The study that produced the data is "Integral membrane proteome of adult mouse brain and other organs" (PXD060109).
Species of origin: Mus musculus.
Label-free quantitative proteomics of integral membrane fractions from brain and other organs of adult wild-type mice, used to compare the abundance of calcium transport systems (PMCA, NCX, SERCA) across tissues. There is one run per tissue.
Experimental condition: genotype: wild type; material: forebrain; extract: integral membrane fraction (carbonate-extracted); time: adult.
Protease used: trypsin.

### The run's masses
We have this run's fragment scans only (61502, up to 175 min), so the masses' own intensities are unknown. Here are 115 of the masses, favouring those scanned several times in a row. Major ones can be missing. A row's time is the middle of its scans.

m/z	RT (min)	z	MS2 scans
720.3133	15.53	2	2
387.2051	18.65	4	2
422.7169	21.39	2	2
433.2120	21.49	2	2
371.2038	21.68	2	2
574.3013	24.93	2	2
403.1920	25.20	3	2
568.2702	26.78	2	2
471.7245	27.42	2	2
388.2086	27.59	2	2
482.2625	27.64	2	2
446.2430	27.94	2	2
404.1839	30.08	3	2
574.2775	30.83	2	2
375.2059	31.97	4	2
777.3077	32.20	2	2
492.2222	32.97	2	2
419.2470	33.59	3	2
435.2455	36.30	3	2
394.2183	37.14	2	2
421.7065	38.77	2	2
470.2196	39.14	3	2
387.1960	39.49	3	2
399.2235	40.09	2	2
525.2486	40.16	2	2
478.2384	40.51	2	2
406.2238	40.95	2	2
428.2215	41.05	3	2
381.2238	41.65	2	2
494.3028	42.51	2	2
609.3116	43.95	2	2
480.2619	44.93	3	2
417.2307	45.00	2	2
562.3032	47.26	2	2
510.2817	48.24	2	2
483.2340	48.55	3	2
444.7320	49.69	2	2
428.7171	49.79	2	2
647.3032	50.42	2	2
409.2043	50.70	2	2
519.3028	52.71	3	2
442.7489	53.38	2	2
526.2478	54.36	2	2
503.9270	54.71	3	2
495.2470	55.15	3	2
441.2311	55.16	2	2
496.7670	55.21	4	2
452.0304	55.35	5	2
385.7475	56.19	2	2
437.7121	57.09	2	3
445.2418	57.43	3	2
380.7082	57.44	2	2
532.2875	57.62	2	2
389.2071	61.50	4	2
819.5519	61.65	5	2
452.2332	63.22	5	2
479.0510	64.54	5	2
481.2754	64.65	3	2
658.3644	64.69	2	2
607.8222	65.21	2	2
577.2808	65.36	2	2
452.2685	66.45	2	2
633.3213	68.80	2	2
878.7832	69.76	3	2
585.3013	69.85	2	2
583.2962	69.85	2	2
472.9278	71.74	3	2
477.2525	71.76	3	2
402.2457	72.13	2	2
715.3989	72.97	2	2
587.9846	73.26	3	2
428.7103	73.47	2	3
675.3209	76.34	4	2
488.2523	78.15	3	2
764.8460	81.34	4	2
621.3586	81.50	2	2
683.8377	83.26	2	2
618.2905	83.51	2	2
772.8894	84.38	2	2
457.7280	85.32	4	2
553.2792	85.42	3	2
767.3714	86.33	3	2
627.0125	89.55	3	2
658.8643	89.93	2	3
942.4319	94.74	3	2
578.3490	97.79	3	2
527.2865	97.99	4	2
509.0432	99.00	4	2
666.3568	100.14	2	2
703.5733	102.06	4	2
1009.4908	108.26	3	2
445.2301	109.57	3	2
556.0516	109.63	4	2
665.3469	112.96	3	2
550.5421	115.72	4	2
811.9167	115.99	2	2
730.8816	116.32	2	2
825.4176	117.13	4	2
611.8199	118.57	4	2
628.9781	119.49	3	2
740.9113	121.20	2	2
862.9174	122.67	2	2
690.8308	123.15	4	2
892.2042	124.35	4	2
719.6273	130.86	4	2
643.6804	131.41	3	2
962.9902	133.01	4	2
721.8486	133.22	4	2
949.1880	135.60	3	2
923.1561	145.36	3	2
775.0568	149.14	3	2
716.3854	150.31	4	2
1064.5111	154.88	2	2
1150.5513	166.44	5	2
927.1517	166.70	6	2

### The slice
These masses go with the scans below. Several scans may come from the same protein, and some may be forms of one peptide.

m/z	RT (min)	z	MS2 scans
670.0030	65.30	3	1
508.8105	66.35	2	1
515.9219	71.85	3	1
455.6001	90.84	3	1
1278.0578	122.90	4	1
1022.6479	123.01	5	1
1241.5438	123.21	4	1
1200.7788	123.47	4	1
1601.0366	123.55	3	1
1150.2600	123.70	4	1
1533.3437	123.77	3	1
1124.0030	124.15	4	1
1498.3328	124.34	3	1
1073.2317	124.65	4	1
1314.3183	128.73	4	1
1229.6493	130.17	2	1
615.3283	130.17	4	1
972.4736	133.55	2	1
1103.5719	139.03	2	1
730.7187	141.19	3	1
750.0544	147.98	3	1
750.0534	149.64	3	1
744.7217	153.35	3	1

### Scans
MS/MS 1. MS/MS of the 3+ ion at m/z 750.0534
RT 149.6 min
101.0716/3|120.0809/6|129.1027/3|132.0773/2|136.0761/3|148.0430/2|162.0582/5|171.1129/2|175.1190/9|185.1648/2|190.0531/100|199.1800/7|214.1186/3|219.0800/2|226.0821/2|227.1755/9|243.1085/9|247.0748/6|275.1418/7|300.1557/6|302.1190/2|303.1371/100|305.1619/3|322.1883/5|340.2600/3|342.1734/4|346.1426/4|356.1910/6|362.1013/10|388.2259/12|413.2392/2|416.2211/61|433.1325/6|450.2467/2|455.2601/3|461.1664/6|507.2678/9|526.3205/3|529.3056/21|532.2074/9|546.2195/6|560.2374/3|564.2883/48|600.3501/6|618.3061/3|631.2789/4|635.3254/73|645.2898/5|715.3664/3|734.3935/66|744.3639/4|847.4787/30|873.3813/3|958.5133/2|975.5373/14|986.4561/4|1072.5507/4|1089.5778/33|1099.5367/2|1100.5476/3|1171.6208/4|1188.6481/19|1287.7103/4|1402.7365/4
Fragment annotation: 101.0716 imm Q; 120.0809 imm F; 162.0582 a1; 171.1129 int VA; 175.1190 y1; 190.0531 b1; 199.1800 int LL-CO; 214.1186 int VN; 219.0800 int DM-CO; 227.1755 int LL; 243.1085 int NQ; 247.0748 int DM; 275.1418 a2; 300.1557 int LAD; 303.1371 b2; 305.1619 y2-NH3; 322.1883 y2; 340.2600 int LLL; 346.1426 int MDV; 356.1910 int NQL; 362.1013 int DMD; 388.2259 a3; 413.2392 int LLAD; 416.2211 b3; 450.2467 y3; 455.2601 int VNQL; 461.1664 int DMDV; 507.2678 y4; 529.3056 b4; 564.2883 y5; 635.3254 y6; 715.3664 b6; 734.3935 y7; 847.4787 y8; 958.5133 y9-NH3; 975.5373 y9; 1072.5507 y10-NH3; 1089.5778 y10; 1171.6208 y11-NH3; 1188.6481 y11; 1287.7103 y12; 1402.7365 y13
Putative peptide: (+42.01)-M(+15.99)LLLADMDVVNQLVAGGQFR
How sure: 99%
From: Synaptophysin (Syp, Q62277)

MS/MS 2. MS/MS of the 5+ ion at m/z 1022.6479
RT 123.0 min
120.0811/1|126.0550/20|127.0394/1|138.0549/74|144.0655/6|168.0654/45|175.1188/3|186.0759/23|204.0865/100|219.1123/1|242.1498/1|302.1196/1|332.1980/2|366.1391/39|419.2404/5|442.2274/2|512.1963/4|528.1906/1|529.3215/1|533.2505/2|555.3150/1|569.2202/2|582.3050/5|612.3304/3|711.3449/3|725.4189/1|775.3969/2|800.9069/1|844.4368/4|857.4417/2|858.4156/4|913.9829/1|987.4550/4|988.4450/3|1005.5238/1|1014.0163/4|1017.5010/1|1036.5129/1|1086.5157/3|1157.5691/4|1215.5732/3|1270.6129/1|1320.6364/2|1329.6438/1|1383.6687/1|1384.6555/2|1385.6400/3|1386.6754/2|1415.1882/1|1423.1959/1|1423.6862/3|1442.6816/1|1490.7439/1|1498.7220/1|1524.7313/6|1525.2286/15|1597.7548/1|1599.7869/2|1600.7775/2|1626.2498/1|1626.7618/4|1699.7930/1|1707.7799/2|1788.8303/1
Fragment annotation: 120.0811 imm F; 138.0549 oxonium HexNAc fragment; 144.0655 oxonium HexNAc fragment; 168.0654 oxonium HexNAc-2H2O; 175.1188 y1; 186.0759 oxonium HexNAc-H2O; 204.0865 oxonium HexNAc; 366.1391 oxonium HexHexNAc; 419.2404 y3; 512.1963 oxonium HexHexNAcFuc; 528.1906 oxonium Hex2HexNAc; 569.2202 int EFEY; 582.3050 y4; 711.3449 y5; 857.4417 y14(2+); 858.4156 y6; 987.4550 y7; 1036.5129 y17(2+); 1086.5157 y8; 1215.5732 y9; 1386.6754 b13-NH3; 1423.1959 Y0(2+); 1423.6862 Y0(2+) isotope; 1442.6816 y11; 1524.7313 Y1(2+); 1525.2286 Y1(2+) isotope; 1597.7548 Y1+Fuc(2+); 1626.2498 Y2(2+); 1626.7618 Y2(2+) isotope
Putative peptide: LSVEC(+57.02)ANKTESALNIEVEFEYPFR carrying about 2264 Da of N-glycan of unsettled composition
How sure: 90%
From: Synaptophysin (Syp, Q62277)

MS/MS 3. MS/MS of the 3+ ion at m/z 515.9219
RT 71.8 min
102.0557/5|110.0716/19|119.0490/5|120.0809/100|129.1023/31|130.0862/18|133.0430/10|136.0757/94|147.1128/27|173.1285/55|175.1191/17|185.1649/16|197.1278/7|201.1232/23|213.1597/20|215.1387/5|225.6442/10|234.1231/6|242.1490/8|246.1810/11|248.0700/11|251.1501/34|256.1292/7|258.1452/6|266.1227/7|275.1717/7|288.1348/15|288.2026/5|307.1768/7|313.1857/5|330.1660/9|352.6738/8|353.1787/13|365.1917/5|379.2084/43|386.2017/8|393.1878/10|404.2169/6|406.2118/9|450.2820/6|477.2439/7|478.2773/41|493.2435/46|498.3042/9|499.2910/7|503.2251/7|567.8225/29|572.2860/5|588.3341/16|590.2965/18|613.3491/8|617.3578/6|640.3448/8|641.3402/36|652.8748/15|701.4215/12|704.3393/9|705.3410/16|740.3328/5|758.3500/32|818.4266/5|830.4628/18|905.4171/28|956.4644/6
Fragment annotation: 110.0716 imm H; 120.0809 imm F; 129.1023 y1-H2O; 130.0862 y1-NH3; 133.0430 imm C(cam); 136.0757 imm Y; 147.1128 y1; 246.1810 y2; 248.0700 int SC(+57.02); 251.1501 b2; 256.1292 int APS; 266.1227 int HQ; 365.1917 int HQV; 379.2084 b3; 406.2118 y3; 450.2820 a4; 478.2773 b4; 493.2435 y4; 572.2860 y5-H2O; 590.2965 y5; 613.3491 a5; 641.3402 b5; 740.3328 y7-H2O; 758.3500 y7; 905.4171 y8; 956.4644 b8
Putative peptide: LHQVYFD(-18.01)APSC(+57.02)VK
How sure: 90%
From: Synaptophysin (Syp, Q62277)

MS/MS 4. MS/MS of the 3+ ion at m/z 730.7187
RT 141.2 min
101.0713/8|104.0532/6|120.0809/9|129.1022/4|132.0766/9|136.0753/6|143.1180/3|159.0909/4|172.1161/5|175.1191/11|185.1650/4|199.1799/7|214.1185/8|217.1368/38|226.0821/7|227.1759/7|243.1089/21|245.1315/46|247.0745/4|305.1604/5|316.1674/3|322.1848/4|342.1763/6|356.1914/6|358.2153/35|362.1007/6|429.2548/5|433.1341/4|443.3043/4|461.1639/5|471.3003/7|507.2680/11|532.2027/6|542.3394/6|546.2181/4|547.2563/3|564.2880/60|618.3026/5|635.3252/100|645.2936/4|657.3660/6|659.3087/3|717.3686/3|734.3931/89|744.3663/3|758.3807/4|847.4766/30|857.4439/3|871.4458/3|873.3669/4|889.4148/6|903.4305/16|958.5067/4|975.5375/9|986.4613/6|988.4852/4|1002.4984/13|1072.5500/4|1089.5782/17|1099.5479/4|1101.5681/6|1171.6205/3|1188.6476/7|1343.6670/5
Relative to scan 1, the neutral mass is about 58.00 Da lighter. Recurring here: that scan's y4, y5, y6, y7, y8, y9, y10 and y11. Moved by the same mass: that scan's b2 to 245.1315, b3 to 358.2153, b4 to 471.3003, b6 to 657.3660.
Fragment annotation: 101.0713 imm Q; 104.0532 imm M; 120.0809 imm F; 175.1191 y1; 199.1799 int LL-CO; 214.1185 int VN; 217.1368 a2; 227.1759 int LL; 243.1089 int NQ; 245.1315 b2; 247.0745 int DM; 305.1604 y2-NH3; 322.1848 y2; 342.1763 int VNQ; 356.1914 int NQL; 358.2153 b3; 362.1007 int DMD; 443.3043 a4; 471.3003 b4; 507.2680 y4; 542.3394 b5; 547.2563 y5-NH3; 564.2880 y5; 618.3026 y6-NH3; 635.3252 y6; 657.3660 b6; 717.3686 y7-NH3; 734.3931 y7; 847.4766 y8; 903.4305 b8; 958.5067 y9-NH3; 975.5375 y9; 1002.4984 b9; 1072.5500 y10-NH3; 1089.5782 y10; 1101.5681 b10; 1171.6205 y11-NH3; 1188.6476 y11; 1343.6670 b12
Putative peptide: MLLLADMDVVNQLVAGGQFR
How sure: 99%
From: Synaptophysin (Syp, Q62277)

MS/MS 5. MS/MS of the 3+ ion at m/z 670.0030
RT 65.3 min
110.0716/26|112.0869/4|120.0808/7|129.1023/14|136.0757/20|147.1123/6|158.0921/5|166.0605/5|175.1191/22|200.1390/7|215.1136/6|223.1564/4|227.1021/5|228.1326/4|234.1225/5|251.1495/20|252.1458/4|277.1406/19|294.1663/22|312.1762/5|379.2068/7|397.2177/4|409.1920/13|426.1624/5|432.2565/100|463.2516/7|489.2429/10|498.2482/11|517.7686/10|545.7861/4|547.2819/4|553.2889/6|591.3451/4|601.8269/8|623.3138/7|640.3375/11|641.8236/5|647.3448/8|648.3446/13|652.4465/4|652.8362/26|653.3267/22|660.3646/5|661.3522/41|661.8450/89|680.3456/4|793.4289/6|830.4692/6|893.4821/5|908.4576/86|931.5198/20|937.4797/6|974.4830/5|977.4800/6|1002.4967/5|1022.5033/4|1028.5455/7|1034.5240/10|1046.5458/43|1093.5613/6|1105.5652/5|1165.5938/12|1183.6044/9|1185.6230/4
Compared with scan 3, the neutral mass is about 462.24 Da heavier. Shared peaks include scan 3's b2, b3 and y1.
Fragment annotation: 110.0716 imm H; 120.0808 imm F; 129.1023 y1-H2O; 136.0757 imm Y; 147.1123 y1; 223.1564 a2; 251.1495 b2; 379.2068 b3; 463.2516 y5; 517.7686 y10(2+); 553.2889 y11(2+); 591.3451 y6; 937.4797 y9; 974.4830 b8; 1034.5240 y10; 1105.5652 y11
Putative peptide: LHQVYFDAPSC(+57.02)VKGGTTK
How sure: 90%
From: Synaptophysin (Syp, Q62277)

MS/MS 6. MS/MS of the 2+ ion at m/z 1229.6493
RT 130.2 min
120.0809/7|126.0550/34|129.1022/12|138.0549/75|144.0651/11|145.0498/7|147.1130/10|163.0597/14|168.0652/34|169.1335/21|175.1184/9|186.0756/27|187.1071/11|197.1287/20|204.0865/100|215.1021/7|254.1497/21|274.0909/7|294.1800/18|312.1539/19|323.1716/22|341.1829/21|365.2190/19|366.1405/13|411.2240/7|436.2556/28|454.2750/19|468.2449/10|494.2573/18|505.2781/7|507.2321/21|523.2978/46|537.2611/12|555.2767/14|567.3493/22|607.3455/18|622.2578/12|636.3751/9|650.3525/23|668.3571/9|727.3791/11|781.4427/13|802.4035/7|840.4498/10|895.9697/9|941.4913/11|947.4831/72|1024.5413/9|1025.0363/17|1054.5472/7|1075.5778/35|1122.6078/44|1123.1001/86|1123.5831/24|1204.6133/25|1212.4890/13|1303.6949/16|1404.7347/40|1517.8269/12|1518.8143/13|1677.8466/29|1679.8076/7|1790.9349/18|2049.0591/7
Fragment annotation: 120.0809 imm F; 129.1022 y1-H2O; 147.1130 y1; 169.1335 int VP-CO; 187.1071 a2; 197.1287 int VP; 215.1021 b2; 254.1497 int PVG; 294.1800 y2; 312.1539 b3; 341.1829 int PVGS; 365.2190 y3; 411.2240 b4; 468.2449 b5; 494.2573 y4; 537.2611 b6-H2O; 555.2767 b6; 567.3493 int PVGSII; 607.3455 y5; 650.3525 b7-H2O; 668.3571 b7; 781.4427 b8; 895.9697 y15(2+); 947.4831 y8; 1024.5413 y18(2+); 1025.0363 y18(2+) isotope; 1054.5472 b10; 1075.5778 y9; 1122.6078 y20(2+); 1123.1001 y20(2+) isotope; 1204.6133 y10; 1303.6949 y11; 1404.7347 y12; 1517.8269 y13; 1677.8466 y14; 1790.9349 y15
Putative peptide: DVPVGSIIC(+57.02)ITVEKPQDIEAFK
How sure: 99%
From: Dihydrolipoyllysine-residue acetyltransferase component of pyruvate dehydrogenase complex, mitochondrial (Dlat, Q8BMF4)

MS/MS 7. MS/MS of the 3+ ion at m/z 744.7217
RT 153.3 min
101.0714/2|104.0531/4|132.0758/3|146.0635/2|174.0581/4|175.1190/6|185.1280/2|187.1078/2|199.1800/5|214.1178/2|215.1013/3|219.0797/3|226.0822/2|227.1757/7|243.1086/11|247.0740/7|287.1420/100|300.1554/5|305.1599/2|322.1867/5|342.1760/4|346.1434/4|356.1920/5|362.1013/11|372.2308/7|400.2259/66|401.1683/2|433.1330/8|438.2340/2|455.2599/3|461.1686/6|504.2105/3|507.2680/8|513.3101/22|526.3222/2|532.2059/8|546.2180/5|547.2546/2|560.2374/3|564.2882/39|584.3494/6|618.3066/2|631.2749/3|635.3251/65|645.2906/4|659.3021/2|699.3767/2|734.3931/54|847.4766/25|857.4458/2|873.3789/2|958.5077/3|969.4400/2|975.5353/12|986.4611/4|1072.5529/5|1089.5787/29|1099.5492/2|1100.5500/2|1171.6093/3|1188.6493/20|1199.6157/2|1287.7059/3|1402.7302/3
Relative to scan 1, this peptide measures about 16.00 Da lighter. Recurring here: that scan's y6, y7, y8, y9, y10, y11, y12 and y13. Shifted by that mass: that scan's b1 to 174.0581, b2 to 287.1420, b3 to 400.2259, b4 to 513.3101, b6 to 699.3767.
Fragment annotation: 101.0714 imm Q; 104.0531 imm M; 146.0635 a1; 174.0581 b1; 175.1190 y1; 185.1280 int LA; 187.1078 int DV-CO; 199.1800 int LL-CO; 214.1178 int VN; 215.1013 int DV; 219.0797 int DM-CO; 227.1757 int LL; 243.1086 int NQ; 247.0740 int DM; 287.1420 b2; 300.1554 int LAD; 305.1599 y2-NH3; 322.1867 y2; 342.1760 int VNQ; 346.1434 int MDV; 356.1920 int NQL; 362.1013 int DMD; 372.2308 a3; 400.2259 b3; 455.2599 int VNQL; 461.1686 int DMDV; 507.2680 y4; 513.3101 b4; 564.2882 y5; 584.3494 b5; 635.3251 y6; 699.3767 b6; 734.3931 y7; 847.4766 y8; 958.5077 y9-NH3; 975.5353 y9; 1072.5529 y10-NH3; 1089.5787 y10; 1188.6493 y11; 1287.7059 y12; 1402.7302 y13
Putative peptide: (+42.01)-MLLLADMDVVNQLVAGGQFR
How sure: 99%
From: Synaptophysin (Syp, Q62277)

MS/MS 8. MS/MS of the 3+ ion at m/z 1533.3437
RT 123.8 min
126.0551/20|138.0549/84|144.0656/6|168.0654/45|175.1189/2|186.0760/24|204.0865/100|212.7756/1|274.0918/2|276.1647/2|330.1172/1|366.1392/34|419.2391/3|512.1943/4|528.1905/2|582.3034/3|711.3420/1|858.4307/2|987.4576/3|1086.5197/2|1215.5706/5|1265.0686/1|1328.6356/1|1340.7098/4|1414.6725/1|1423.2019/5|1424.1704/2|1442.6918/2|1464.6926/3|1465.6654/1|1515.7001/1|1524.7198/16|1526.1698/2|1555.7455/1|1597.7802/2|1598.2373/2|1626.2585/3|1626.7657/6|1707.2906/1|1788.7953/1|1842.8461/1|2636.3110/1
Fragment annotation: 138.0549 oxonium HexNAc fragment; 144.0656 oxonium HexNAc fragment; 168.0654 oxonium HexNAc-2H2O; 175.1189 y1; 186.0760 oxonium HexNAc-H2O; 204.0865 oxonium HexNAc; 366.1392 oxonium HexHexNAc; 419.2391 y3; 512.1943 oxonium HexHexNAcFuc; 528.1905 oxonium Hex2HexNAc; 582.3034 y4; 711.3420 y5; 987.4576 y7; 1086.5197 y8; 1215.5706 y9; 1265.0686 y21-NH3(2+); 1328.6356 y10; 1423.2019 Y0(2+); 1442.6918 y11; 1524.7198 Y1(2+); 1597.7802 Y1+Fuc(2+); 1626.2585 Y2(2+); 1626.7657 Y2(2+) isotope; 1707.2906 Y3(2+)
Putative peptide: LSVEC(+57.02)ANKTESALNIEVEFEYPFR carrying about 1753 Da of N-glycan of unsettled composition
How sure: 90%
From: Synaptophysin (Syp, Q62277)

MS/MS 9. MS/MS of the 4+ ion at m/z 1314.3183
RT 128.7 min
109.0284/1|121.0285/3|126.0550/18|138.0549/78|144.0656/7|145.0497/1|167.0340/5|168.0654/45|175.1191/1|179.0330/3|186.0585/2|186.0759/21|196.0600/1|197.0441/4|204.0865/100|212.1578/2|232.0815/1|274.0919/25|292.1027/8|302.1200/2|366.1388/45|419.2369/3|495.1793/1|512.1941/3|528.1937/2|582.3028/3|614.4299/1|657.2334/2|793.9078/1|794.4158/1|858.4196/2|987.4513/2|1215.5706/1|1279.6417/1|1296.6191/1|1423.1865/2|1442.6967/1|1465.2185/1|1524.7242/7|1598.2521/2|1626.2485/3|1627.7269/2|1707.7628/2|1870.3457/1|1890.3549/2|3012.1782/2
Fragment annotation: 138.0549 oxonium HexNAc fragment; 144.0656 oxonium HexNAc fragment; 168.0654 oxonium HexNAc-2H2O; 175.1191 y1; 186.0759 oxonium HexNAc-H2O; 204.0865 oxonium HexNAc; 274.0919 oxonium NeuAc-H2O; 292.1027 oxonium NeuAc; 366.1388 oxonium HexHexNAc; 419.2369 y3; 512.1941 oxonium HexHexNAcFuc; 528.1937 oxonium Hex2HexNAc; 582.3028 y4; 657.2334 oxonium HexHexNAcNeuAc; 858.4196 y6; 987.4513 y7; 1215.5706 y9; 1423.1865 Y0(2+); 1442.6967 y11; 1524.7242 Y1(2+)
Putative peptide: LSVEC(+57.02)ANKTESALNIEVEFEYPFR carrying about 2409 Da of N-glycan of unsettled composition
How sure: 90%
From: Synaptophysin (Syp, Q62277)

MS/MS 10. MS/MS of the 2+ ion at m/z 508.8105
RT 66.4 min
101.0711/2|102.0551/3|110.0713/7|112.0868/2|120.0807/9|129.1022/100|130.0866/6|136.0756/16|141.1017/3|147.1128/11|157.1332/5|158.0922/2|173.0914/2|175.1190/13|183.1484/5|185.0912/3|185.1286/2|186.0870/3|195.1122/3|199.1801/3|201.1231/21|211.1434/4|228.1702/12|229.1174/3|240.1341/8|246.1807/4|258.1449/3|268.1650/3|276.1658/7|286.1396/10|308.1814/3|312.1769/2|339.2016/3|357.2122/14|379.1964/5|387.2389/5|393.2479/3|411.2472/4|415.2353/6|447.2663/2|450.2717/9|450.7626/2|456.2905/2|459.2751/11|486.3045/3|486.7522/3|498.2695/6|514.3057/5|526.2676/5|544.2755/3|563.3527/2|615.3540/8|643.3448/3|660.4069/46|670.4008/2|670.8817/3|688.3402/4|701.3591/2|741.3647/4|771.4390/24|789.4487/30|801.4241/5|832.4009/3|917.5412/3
Fragment annotation: 102.0551 imm E; 120.0807 imm F; 129.1022 y1-H2O; 130.0866 y1-NH3; 147.1128 y1; 211.1434 b2-NH3; 228.1702 b2; 246.1807 y2; 268.1650 int PLG; 339.2016 b3-H2O; 357.2122 b3; 393.2479 y3; 415.2353 int PLGF; 450.2717 y4; 450.7626 y8-NH3(2+); 459.2751 y8(2+); 563.3527 y5; 660.4069 y6; 771.4390 b7; 789.4487 y7; 917.5412 y8
Putative peptide: VKEPLGFVK
How sure: 99%
From: Synaptophysin (Syp, Q62277)

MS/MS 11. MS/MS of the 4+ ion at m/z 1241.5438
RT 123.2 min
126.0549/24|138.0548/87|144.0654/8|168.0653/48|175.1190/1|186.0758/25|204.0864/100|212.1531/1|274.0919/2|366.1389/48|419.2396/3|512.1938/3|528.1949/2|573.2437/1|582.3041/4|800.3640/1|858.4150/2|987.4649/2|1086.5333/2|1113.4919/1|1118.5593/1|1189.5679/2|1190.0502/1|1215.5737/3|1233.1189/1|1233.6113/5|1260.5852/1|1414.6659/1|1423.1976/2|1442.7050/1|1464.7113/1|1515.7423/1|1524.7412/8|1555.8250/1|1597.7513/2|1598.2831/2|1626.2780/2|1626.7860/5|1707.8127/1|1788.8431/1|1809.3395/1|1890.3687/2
Fragment annotation: 138.0548 oxonium HexNAc fragment; 144.0654 oxonium HexNAc fragment; 168.0653 oxonium HexNAc-2H2O; 175.1190 y1; 186.0758 oxonium HexNAc-H2O; 204.0864 oxonium HexNAc; 366.1389 oxonium HexHexNAc; 419.2396 y3; 512.1938 oxonium HexHexNAcFuc; 528.1949 oxonium Hex2HexNAc; 582.3041 y4; 858.4150 y6; 987.4649 y7; 1086.5333 y8; 1215.5737 y9; 1423.1976 Y0(2+); 1442.7050 y11; 1524.7412 Y1(2+); 1597.7513 Y1+Fuc(2+); 1626.2780 Y2(2+); 1626.7860 y13
Putative peptide: LSVEC(+57.02)ANKTESALNIEVEFEYPFR, glycosylated (about 2118 Da of glycan, composition uncertain)
How sure: 90%
From: Synaptophysin (Syp, Q62277)

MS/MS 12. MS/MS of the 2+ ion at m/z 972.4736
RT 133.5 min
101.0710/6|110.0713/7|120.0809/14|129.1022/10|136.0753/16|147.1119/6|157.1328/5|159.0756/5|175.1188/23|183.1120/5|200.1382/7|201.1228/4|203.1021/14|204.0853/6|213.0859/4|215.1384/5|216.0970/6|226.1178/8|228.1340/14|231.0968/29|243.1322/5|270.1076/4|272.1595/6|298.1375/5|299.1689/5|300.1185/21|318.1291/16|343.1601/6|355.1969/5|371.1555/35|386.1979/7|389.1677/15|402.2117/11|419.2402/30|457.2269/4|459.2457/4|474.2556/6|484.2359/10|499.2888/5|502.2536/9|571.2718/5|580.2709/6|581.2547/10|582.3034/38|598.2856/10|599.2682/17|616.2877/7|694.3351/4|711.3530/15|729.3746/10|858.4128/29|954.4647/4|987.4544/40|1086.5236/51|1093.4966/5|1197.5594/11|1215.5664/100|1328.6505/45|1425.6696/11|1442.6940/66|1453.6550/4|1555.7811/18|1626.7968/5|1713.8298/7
Fragment annotation: 120.0809 imm F; 136.0753 imm Y; 159.0756 int SA; 175.1188 y1; 200.1382 int LN-CO; 203.1021 a2; 213.0859 b2-H2O; 215.1384 int IE-CO; 228.1340 int LN; 231.0968 b2; 243.1322 int IE; 272.1595 int SAL; 299.1689 int ALN; 300.1185 b3-H2O; 318.1291 b3; 371.1555 b4-H2O; 389.1677 b4; 402.2117 y3-NH3; 419.2402 y3; 474.2556 a5; 484.2359 b5-H2O; 502.2536 b5; 582.3034 y4; 598.2856 b6-H2O; 599.2682 b6-NH3; 616.2877 b6; 711.3530 y5; 729.3746 b7; 858.4128 b8; 987.4544 y7; 1086.5236 b10; 1197.5594 y9-H2O; 1215.5664 y9; 1328.6505 y10; 1425.6696 y11-NH3; 1442.6940 y11; 1555.7811 y12; 1626.7968 y13; 1713.8298 y14
Putative peptide: TESALNIEVEFEYPFR
How sure: 99%
From: Synaptophysin (Syp, Q62277)

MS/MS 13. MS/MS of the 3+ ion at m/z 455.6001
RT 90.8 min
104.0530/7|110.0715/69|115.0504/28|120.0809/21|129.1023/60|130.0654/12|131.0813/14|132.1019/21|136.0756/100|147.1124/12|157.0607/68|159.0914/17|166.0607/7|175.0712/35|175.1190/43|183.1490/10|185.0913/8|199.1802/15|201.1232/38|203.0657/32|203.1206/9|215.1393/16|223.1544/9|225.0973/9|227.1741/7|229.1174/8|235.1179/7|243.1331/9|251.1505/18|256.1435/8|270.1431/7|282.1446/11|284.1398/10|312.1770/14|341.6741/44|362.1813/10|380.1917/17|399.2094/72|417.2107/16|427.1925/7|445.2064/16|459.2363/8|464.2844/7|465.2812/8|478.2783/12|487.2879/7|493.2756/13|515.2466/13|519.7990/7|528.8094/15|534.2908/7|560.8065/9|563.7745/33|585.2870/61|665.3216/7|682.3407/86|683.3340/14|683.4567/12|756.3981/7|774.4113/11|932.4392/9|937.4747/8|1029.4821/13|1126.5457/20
Fragment annotation: 104.0530 imm M; 132.1019 y1; 136.0756 imm Y; 227.1741 y2-H2O; 478.2783 b8-H2O(2+); 487.2879 b8(2+); 528.8094 y9-NH3(2+); 534.2908 b4; 560.8065 b9(2+)
Putative peptide: KYLEKPITM(+15.99)LL
How sure: 90%
From: Dihydrolipoyllysine-residue acetyltransferase component of pyruvate dehydrogenase complex, mitochondrial (Dlat, Q8BMF4)

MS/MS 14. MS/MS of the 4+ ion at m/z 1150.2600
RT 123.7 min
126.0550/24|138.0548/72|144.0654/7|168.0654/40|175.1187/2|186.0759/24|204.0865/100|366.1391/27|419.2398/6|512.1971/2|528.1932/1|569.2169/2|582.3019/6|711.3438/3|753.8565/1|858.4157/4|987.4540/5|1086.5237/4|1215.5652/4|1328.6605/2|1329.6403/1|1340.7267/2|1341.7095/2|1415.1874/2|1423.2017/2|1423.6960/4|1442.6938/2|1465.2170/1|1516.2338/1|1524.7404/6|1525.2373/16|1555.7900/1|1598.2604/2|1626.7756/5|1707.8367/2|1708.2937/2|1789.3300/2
Fragment annotation: nothing assigned
Putative peptide: none found

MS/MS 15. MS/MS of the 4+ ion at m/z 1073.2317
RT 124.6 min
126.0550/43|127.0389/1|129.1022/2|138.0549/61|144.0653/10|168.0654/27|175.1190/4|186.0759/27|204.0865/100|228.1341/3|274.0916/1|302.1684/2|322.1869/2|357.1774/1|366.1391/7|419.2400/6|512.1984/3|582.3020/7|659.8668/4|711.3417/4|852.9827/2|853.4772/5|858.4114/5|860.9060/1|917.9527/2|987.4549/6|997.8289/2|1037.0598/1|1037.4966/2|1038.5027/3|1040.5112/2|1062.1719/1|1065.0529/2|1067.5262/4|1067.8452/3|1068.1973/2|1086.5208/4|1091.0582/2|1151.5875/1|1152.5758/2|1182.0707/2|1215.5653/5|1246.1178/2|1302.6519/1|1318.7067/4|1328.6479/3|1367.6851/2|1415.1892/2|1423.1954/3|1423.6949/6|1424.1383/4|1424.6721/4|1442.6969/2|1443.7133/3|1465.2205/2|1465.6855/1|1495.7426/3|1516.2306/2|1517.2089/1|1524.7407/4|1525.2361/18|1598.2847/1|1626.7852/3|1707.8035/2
Fragment annotation: 138.0549 oxonium HexNAc fragment; 144.0653 oxonium HexNAc fragment; 168.0654 oxonium HexNAc-2H2O; 175.1190 y1; 186.0759 oxonium HexNAc-H2O; 204.0865 oxonium HexNAc; 228.1341 int LN; 322.1869 y2; 357.1774 int NIE; 366.1391 oxonium HexHexNAc; 419.2400 y3; 512.1984 oxonium HexHexNAcFuc; 582.3020 y4; 711.3417 y5; 858.4114 y6; 987.4549 y7; 1086.5208 y8; 1215.5653 y9; 1328.6479 y10; 1423.1954 Y0(2+); 1423.6949 Y0(2+) isotope; 1424.6721 y11-H2O; 1442.6969 y11; 1524.7407 Y1(2+)
Putative peptide: LSVEC(+57.02)AN(+1444.53)KTESALNIEVEFEYPFR
How sure: 90%
From: Synaptophysin (Syp, Q62277)

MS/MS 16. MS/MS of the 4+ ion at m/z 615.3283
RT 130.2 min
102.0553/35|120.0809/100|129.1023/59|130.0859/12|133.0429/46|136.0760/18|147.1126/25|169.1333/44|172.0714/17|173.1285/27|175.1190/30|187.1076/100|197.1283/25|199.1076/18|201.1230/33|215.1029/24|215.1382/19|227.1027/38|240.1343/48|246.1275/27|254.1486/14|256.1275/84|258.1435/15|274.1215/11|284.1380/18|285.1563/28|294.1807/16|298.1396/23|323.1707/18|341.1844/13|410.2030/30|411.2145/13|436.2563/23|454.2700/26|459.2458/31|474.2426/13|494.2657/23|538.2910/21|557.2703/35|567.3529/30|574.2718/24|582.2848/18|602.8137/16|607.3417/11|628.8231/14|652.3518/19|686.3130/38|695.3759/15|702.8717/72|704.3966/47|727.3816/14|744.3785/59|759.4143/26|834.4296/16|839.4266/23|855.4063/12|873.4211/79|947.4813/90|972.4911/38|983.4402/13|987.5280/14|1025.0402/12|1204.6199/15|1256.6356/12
The same neutral mass as scan 6, in a different charge state and at about the same time. Recurring here: scan 6's b2, y1, y2, y4, y5, y8 and y10.
Fragment annotation: 102.0553 imm E; 120.0809 imm F; 129.1023 y1-H2O; 130.0859 y1-NH3; 133.0429 imm C(cam); 147.1126 y1; 187.1076 a2; 215.1029 b2; 240.1343 int GSI-H2O; 254.1486 int PVG; 258.1435 int GSI; 294.1807 y2; 341.1844 int PVGS; 474.2426 y8(2+); 494.2657 y4; 538.2910 y9(2+); 567.3529 int PVGSII; 602.8137 y10(2+); 607.3417 y5; 652.3518 y11(2+); 702.8717 y12(2+); 759.4143 y13(2+); 839.4266 y14(2+); 947.4813 y8; 1204.6199 y10
Putative peptide: DVPVGSIIC(+57.02)ITVEKPQDIEAFK
How sure: 99%
From: Dihydrolipoyllysine-residue acetyltransferase component of pyruvate dehydrogenase complex, mitochondrial (Dlat, Q8BMF4)

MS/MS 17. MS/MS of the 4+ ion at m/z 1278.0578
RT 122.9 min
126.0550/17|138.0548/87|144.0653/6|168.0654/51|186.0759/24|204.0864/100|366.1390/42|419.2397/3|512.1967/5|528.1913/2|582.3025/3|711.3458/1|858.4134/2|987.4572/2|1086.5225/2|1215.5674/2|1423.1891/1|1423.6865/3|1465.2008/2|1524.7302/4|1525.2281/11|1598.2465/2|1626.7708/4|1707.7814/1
Fragment annotation: 138.0548 oxonium HexNAc fragment; 144.0653 oxonium HexNAc fragment; 168.0654 oxonium HexNAc-2H2O; 186.0759 oxonium HexNAc-H2O; 204.0864 oxonium HexNAc; 366.1390 oxonium HexHexNAc; 419.2397 y3; 512.1967 oxonium HexHexNAcFuc; 528.1913 oxonium Hex2HexNAc; 582.3025 y4; 711.3458 y5; 858.4134 y6; 987.4572 y7; 1086.5225 y8; 1215.5674 y9; 1423.1891 Y0(2+); 1423.6865 Y0(2+) isotope; 1524.7302 Y1(2+); 1525.2281 Y1(2+) isotope
Putative peptide: LSVEC(+57.02)ANKTESALNIEVEFEYPFR plus an N-glycan near 2264 Da; its composition is open
How sure: 90%
From: Synaptophysin (Syp, Q62277)

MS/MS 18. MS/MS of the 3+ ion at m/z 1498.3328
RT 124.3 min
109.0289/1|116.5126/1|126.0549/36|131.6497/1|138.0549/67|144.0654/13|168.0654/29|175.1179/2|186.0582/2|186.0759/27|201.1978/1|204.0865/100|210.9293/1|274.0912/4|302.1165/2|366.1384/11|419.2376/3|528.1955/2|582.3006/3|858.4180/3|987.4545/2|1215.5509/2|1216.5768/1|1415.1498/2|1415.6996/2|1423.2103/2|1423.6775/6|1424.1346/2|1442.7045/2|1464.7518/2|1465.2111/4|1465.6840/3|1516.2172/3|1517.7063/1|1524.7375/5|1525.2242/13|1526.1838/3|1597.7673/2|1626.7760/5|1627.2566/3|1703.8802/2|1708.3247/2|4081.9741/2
Fragment annotation: 138.0549 oxonium HexNAc fragment; 144.0654 oxonium HexNAc fragment; 168.0654 oxonium HexNAc-2H2O; 175.1179 y1; 186.0759 oxonium HexNAc-H2O; 204.0865 oxonium HexNAc; 366.1384 oxonium HexHexNAc; 419.2376 y3; 528.1955 oxonium Hex2HexNAc; 582.3006 y4; 858.4180 y6; 987.4545 y7; 1215.5509 y9; 1423.2103 Y0(2+); 1442.7045 y11; 1517.7063 b14; 1524.7375 Y1(2+); 1597.7673 Y1+Fuc(2+)
Putative peptide: LSVEC(+57.02)AN(+1647.61)KTESALNIEVEFEYPFR
How sure: 90%
From: Synaptophysin (Syp, Q62277)

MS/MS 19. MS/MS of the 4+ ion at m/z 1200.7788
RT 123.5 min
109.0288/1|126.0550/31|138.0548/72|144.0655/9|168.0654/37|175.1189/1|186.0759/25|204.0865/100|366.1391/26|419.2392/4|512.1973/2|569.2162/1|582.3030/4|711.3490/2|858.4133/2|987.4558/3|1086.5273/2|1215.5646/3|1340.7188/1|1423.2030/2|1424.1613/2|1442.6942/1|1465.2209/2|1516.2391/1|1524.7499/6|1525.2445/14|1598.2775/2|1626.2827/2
Fragment annotation: nothing assigned
Putative peptide: unassigned

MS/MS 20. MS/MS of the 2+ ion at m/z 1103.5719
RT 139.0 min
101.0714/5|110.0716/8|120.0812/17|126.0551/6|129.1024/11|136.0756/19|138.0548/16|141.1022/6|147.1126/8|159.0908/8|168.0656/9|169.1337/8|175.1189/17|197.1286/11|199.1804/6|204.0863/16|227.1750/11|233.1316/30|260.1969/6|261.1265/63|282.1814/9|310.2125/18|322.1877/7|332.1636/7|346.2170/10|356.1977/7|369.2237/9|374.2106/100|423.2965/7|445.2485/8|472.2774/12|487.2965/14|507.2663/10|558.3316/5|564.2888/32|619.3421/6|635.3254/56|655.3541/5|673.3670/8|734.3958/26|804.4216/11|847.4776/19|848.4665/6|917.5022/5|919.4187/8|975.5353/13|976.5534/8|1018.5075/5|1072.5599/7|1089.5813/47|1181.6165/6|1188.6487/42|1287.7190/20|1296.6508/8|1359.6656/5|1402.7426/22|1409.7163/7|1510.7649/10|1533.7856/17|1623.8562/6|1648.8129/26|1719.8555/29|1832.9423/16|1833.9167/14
Against scan 4, the neutral mass is about 15.99 Da heavier. Shared peaks include that scan's y4, y5, y6, y7, y8, y9, y10 and y11. Shifted by that mass: that scan's b2 to 261.1265, b3 to 374.2106, b4 to 487.2965, b5 to 558.3316, b8 to 919.4187.
Fragment annotation: 101.0714 imm Q; 120.0812 imm F; 175.1189 y1; 197.1286 b2-CH4SO; 199.1804 int LL-CO; 227.1750 int LL; 233.1316 a2; 261.1265 b2; 310.2125 b3-CH4SO; 322.1877 y2; 346.2170 a3; 356.1977 b3-H2O; 374.2106 b3; 423.2965 b4-CH4SO; 487.2965 b4; 507.2663 y4; 558.3316 b5; 564.2888 y5; 635.3254 y6; 655.3541 b6-H2O; 734.3958 y7; 847.4776 y8; 919.4187 b8; 975.5353 y9; 1072.5599 y10-NH3; 1089.5813 y10; 1188.6487 y11; 1287.7190 y12; 1359.6656 b12; 1402.7426 y13; 1533.7856 y14; 1648.8129 y15; 1719.8555 y16; 1832.9423 y17
Putative peptide: M(+15.99)LLLADMDVVNQLVAGGQFR
How sure: 99%
From: Synaptophysin (Syp, Q62277)

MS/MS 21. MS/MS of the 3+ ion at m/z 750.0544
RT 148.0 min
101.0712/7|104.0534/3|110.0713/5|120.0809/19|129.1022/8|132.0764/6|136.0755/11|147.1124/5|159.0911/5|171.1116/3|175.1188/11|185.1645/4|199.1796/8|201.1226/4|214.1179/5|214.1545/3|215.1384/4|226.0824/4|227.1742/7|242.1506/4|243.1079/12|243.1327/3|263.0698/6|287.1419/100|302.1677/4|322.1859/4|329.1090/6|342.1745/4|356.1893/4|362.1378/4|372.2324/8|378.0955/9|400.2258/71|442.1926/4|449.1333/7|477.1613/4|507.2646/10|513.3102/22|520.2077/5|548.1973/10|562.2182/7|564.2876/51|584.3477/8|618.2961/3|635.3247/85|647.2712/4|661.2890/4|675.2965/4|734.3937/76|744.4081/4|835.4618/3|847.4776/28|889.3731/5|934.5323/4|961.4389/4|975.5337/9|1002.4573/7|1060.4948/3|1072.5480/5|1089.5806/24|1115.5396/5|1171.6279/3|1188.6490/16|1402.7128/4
The same precursor as scan 1, but 2 min earlier. A modification may sit on another residue here, which would move the fragments between the two sites. Shared peaks include that scan's y4, y5, y6, y7, y8, y9, y10 and y11.
Fragment annotation: 101.0712 imm Q; 104.0534 imm M; 120.0809 imm F; 171.1116 int VA; 175.1188 y1; 199.1796 int LL-CO; 214.1179 int VN; 214.1545 int QL-CO; 227.1742 int LL; 242.1506 int QL; 243.1079 int NQ; 263.0698 int DM(+15.99); 287.1419 b2; 322.1859 y2; 342.1745 int VNQ; 356.1893 int NQL; 362.1378 int M(+15.99)DV; 372.2324 a3; 378.0955 int DM(+15.99)D; 400.2258 b3; 449.1333 int ADM(+15.99)D; 477.1613 int DM(+15.99)DV; 507.2646 y4; 513.3102 b4; 564.2876 y5; 584.3477 b5; 618.2961 y6-NH3; 635.3247 y6; 734.3937 y7; 847.4776 y8; 961.4389 b8; 975.5337 y9; 1060.4948 b9; 1072.5480 y10-NH3; 1089.5806 y10; 1171.6279 y11-NH3; 1188.6490 y11
Putative peptide: (+42.01)-MLLLADM(+15.99)DVVNQLVAGGQFR
How sure: 99%
From: Synaptophysin (Syp, Q62277)

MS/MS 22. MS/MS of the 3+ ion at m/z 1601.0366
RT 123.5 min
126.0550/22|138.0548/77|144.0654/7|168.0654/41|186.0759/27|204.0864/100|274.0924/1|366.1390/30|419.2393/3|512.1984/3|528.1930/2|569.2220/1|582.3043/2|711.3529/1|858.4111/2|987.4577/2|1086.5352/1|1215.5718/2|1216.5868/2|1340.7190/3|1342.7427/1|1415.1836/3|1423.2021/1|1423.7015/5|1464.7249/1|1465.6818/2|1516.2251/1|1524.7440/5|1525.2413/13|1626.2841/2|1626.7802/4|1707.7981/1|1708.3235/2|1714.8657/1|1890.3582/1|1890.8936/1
Fragment annotation: 138.0548 oxonium HexNAc fragment; 144.0654 oxonium HexNAc fragment; 168.0654 oxonium HexNAc-2H2O; 186.0759 oxonium HexNAc-H2O; 204.0864 oxonium HexNAc; 366.1390 oxonium HexHexNAc; 419.2393 y3; 512.1984 oxonium HexHexNAcFuc; 528.1930 oxonium Hex2HexNAc; 569.2220 int EFEY; 582.3043 y4; 711.3529 y5; 858.4111 y6; 987.4577 y7; 1086.5352 y8; 1215.5718 y9; 1423.2021 Y0(2+); 1524.7440 Y1(2+); 1525.2413 Y1(2+) isotope; 1626.2841 Y2(2+); 1626.7802 Y2(2+) isotope
Putative peptide: LSVEC(+57.02)ANKTESALNIEVEFEYPFR, glycosylated (about 1956 Da of glycan, composition uncertain)
How sure: 90%
From: Synaptophysin (Syp, Q62277)

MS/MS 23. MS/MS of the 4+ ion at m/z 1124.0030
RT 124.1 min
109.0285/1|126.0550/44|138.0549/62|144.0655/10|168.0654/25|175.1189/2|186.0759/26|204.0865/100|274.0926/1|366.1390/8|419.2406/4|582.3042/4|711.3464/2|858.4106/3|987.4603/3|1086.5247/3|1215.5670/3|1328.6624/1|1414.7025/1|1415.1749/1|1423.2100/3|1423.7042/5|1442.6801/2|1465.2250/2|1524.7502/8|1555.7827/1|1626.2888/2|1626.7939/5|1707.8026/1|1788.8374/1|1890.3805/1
Fragment annotation: nothing assigned
Putative peptide: no peptide assigned

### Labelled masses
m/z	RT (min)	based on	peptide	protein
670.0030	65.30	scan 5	LHQVYFDAPSC(+57.02)VKGGTTK	Syp
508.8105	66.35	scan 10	VKEPLGFVK	Syp
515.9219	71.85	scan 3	LHQVYFD(-18.01)APSC(+57.02)VK	Syp
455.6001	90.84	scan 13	KYLEKPITM(+15.99)LL	Dlat
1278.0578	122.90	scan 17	LSVEC(+57.02)ANKTESALNIEVEFEYPFR with an N-glycan of about 2264 Da, composition not settled	Syp
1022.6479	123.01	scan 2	LSVEC(+57.02)ANKTESALNIEVEFEYPFR, glycosylated (about 2264 Da of glycan, composition uncertain)	Syp
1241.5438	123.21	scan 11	LSVEC(+57.02)ANKTESALNIEVEFEYPFR, glycosylated (about 2118 Da of glycan, composition uncertain)	Syp
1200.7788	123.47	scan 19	unknown	-
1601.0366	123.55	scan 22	LSVEC(+57.02)ANKTESALNIEVEFEYPFR with an N-glycan of about 1956 Da, composition not settled	Syp
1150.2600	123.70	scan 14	unknown	-
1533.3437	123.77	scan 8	LSVEC(+57.02)ANKTESALNIEVEFEYPFR carrying about 1753 Da of N-glycan of unsettled composition	Syp
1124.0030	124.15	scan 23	unknown	-
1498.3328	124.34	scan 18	LSVEC(+57.02)AN(+1647.61)KTESALNIEVEFEYPFR	Syp
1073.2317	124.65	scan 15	LSVEC(+57.02)AN(+1444.53)KTESALNIEVEFEYPFR	Syp
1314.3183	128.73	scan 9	LSVEC(+57.02)ANKTESALNIEVEFEYPFR plus an N-glycan near 2409 Da; its composition is open	Syp
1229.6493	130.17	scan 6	DVPVGSIIC(+57.02)ITVEKPQDIEAFK	Dlat
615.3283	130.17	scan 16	DVPVGSIIC(+57.02)ITVEKPQDIEAFK	Dlat
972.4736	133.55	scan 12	TESALNIEVEFEYPFR	Syp
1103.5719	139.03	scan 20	M(+15.99)LLLADMDVVNQLVAGGQFR	Syp
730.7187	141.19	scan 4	MLLLADMDVVNQLVAGGQFR	Syp
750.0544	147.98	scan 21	(+42.01)-MLLLADM(+15.99)DVVNQLVAGGQFR	Syp
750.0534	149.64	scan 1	(+42.01)-M(+15.99)LLLADMDVVNQLVAGGQFR	Syp
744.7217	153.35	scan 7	(+42.01)-MLLLADMDVVNQLVAGGQFR	Syp

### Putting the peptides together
- Scans 1, 2, 3, 4, 5, 7, 8, 9, 10, 11, 12, 15, 17, 18, 20, 21 and 22: 6 peptides of Synaptophysin (Syp, Q62277). These scans cover residues 1-20, 22-30 and 53-94 of its 314 residues.
- Scans 6, 13 and 16: 2 peptides of Dihydrolipoyllysine-residue acetyltransferase component of pyruvate dehydrogenase complex, mitochondrial (Dlat, Q8BMF4). These scans cover residues 155-176 and 632-642 of its 642 residues.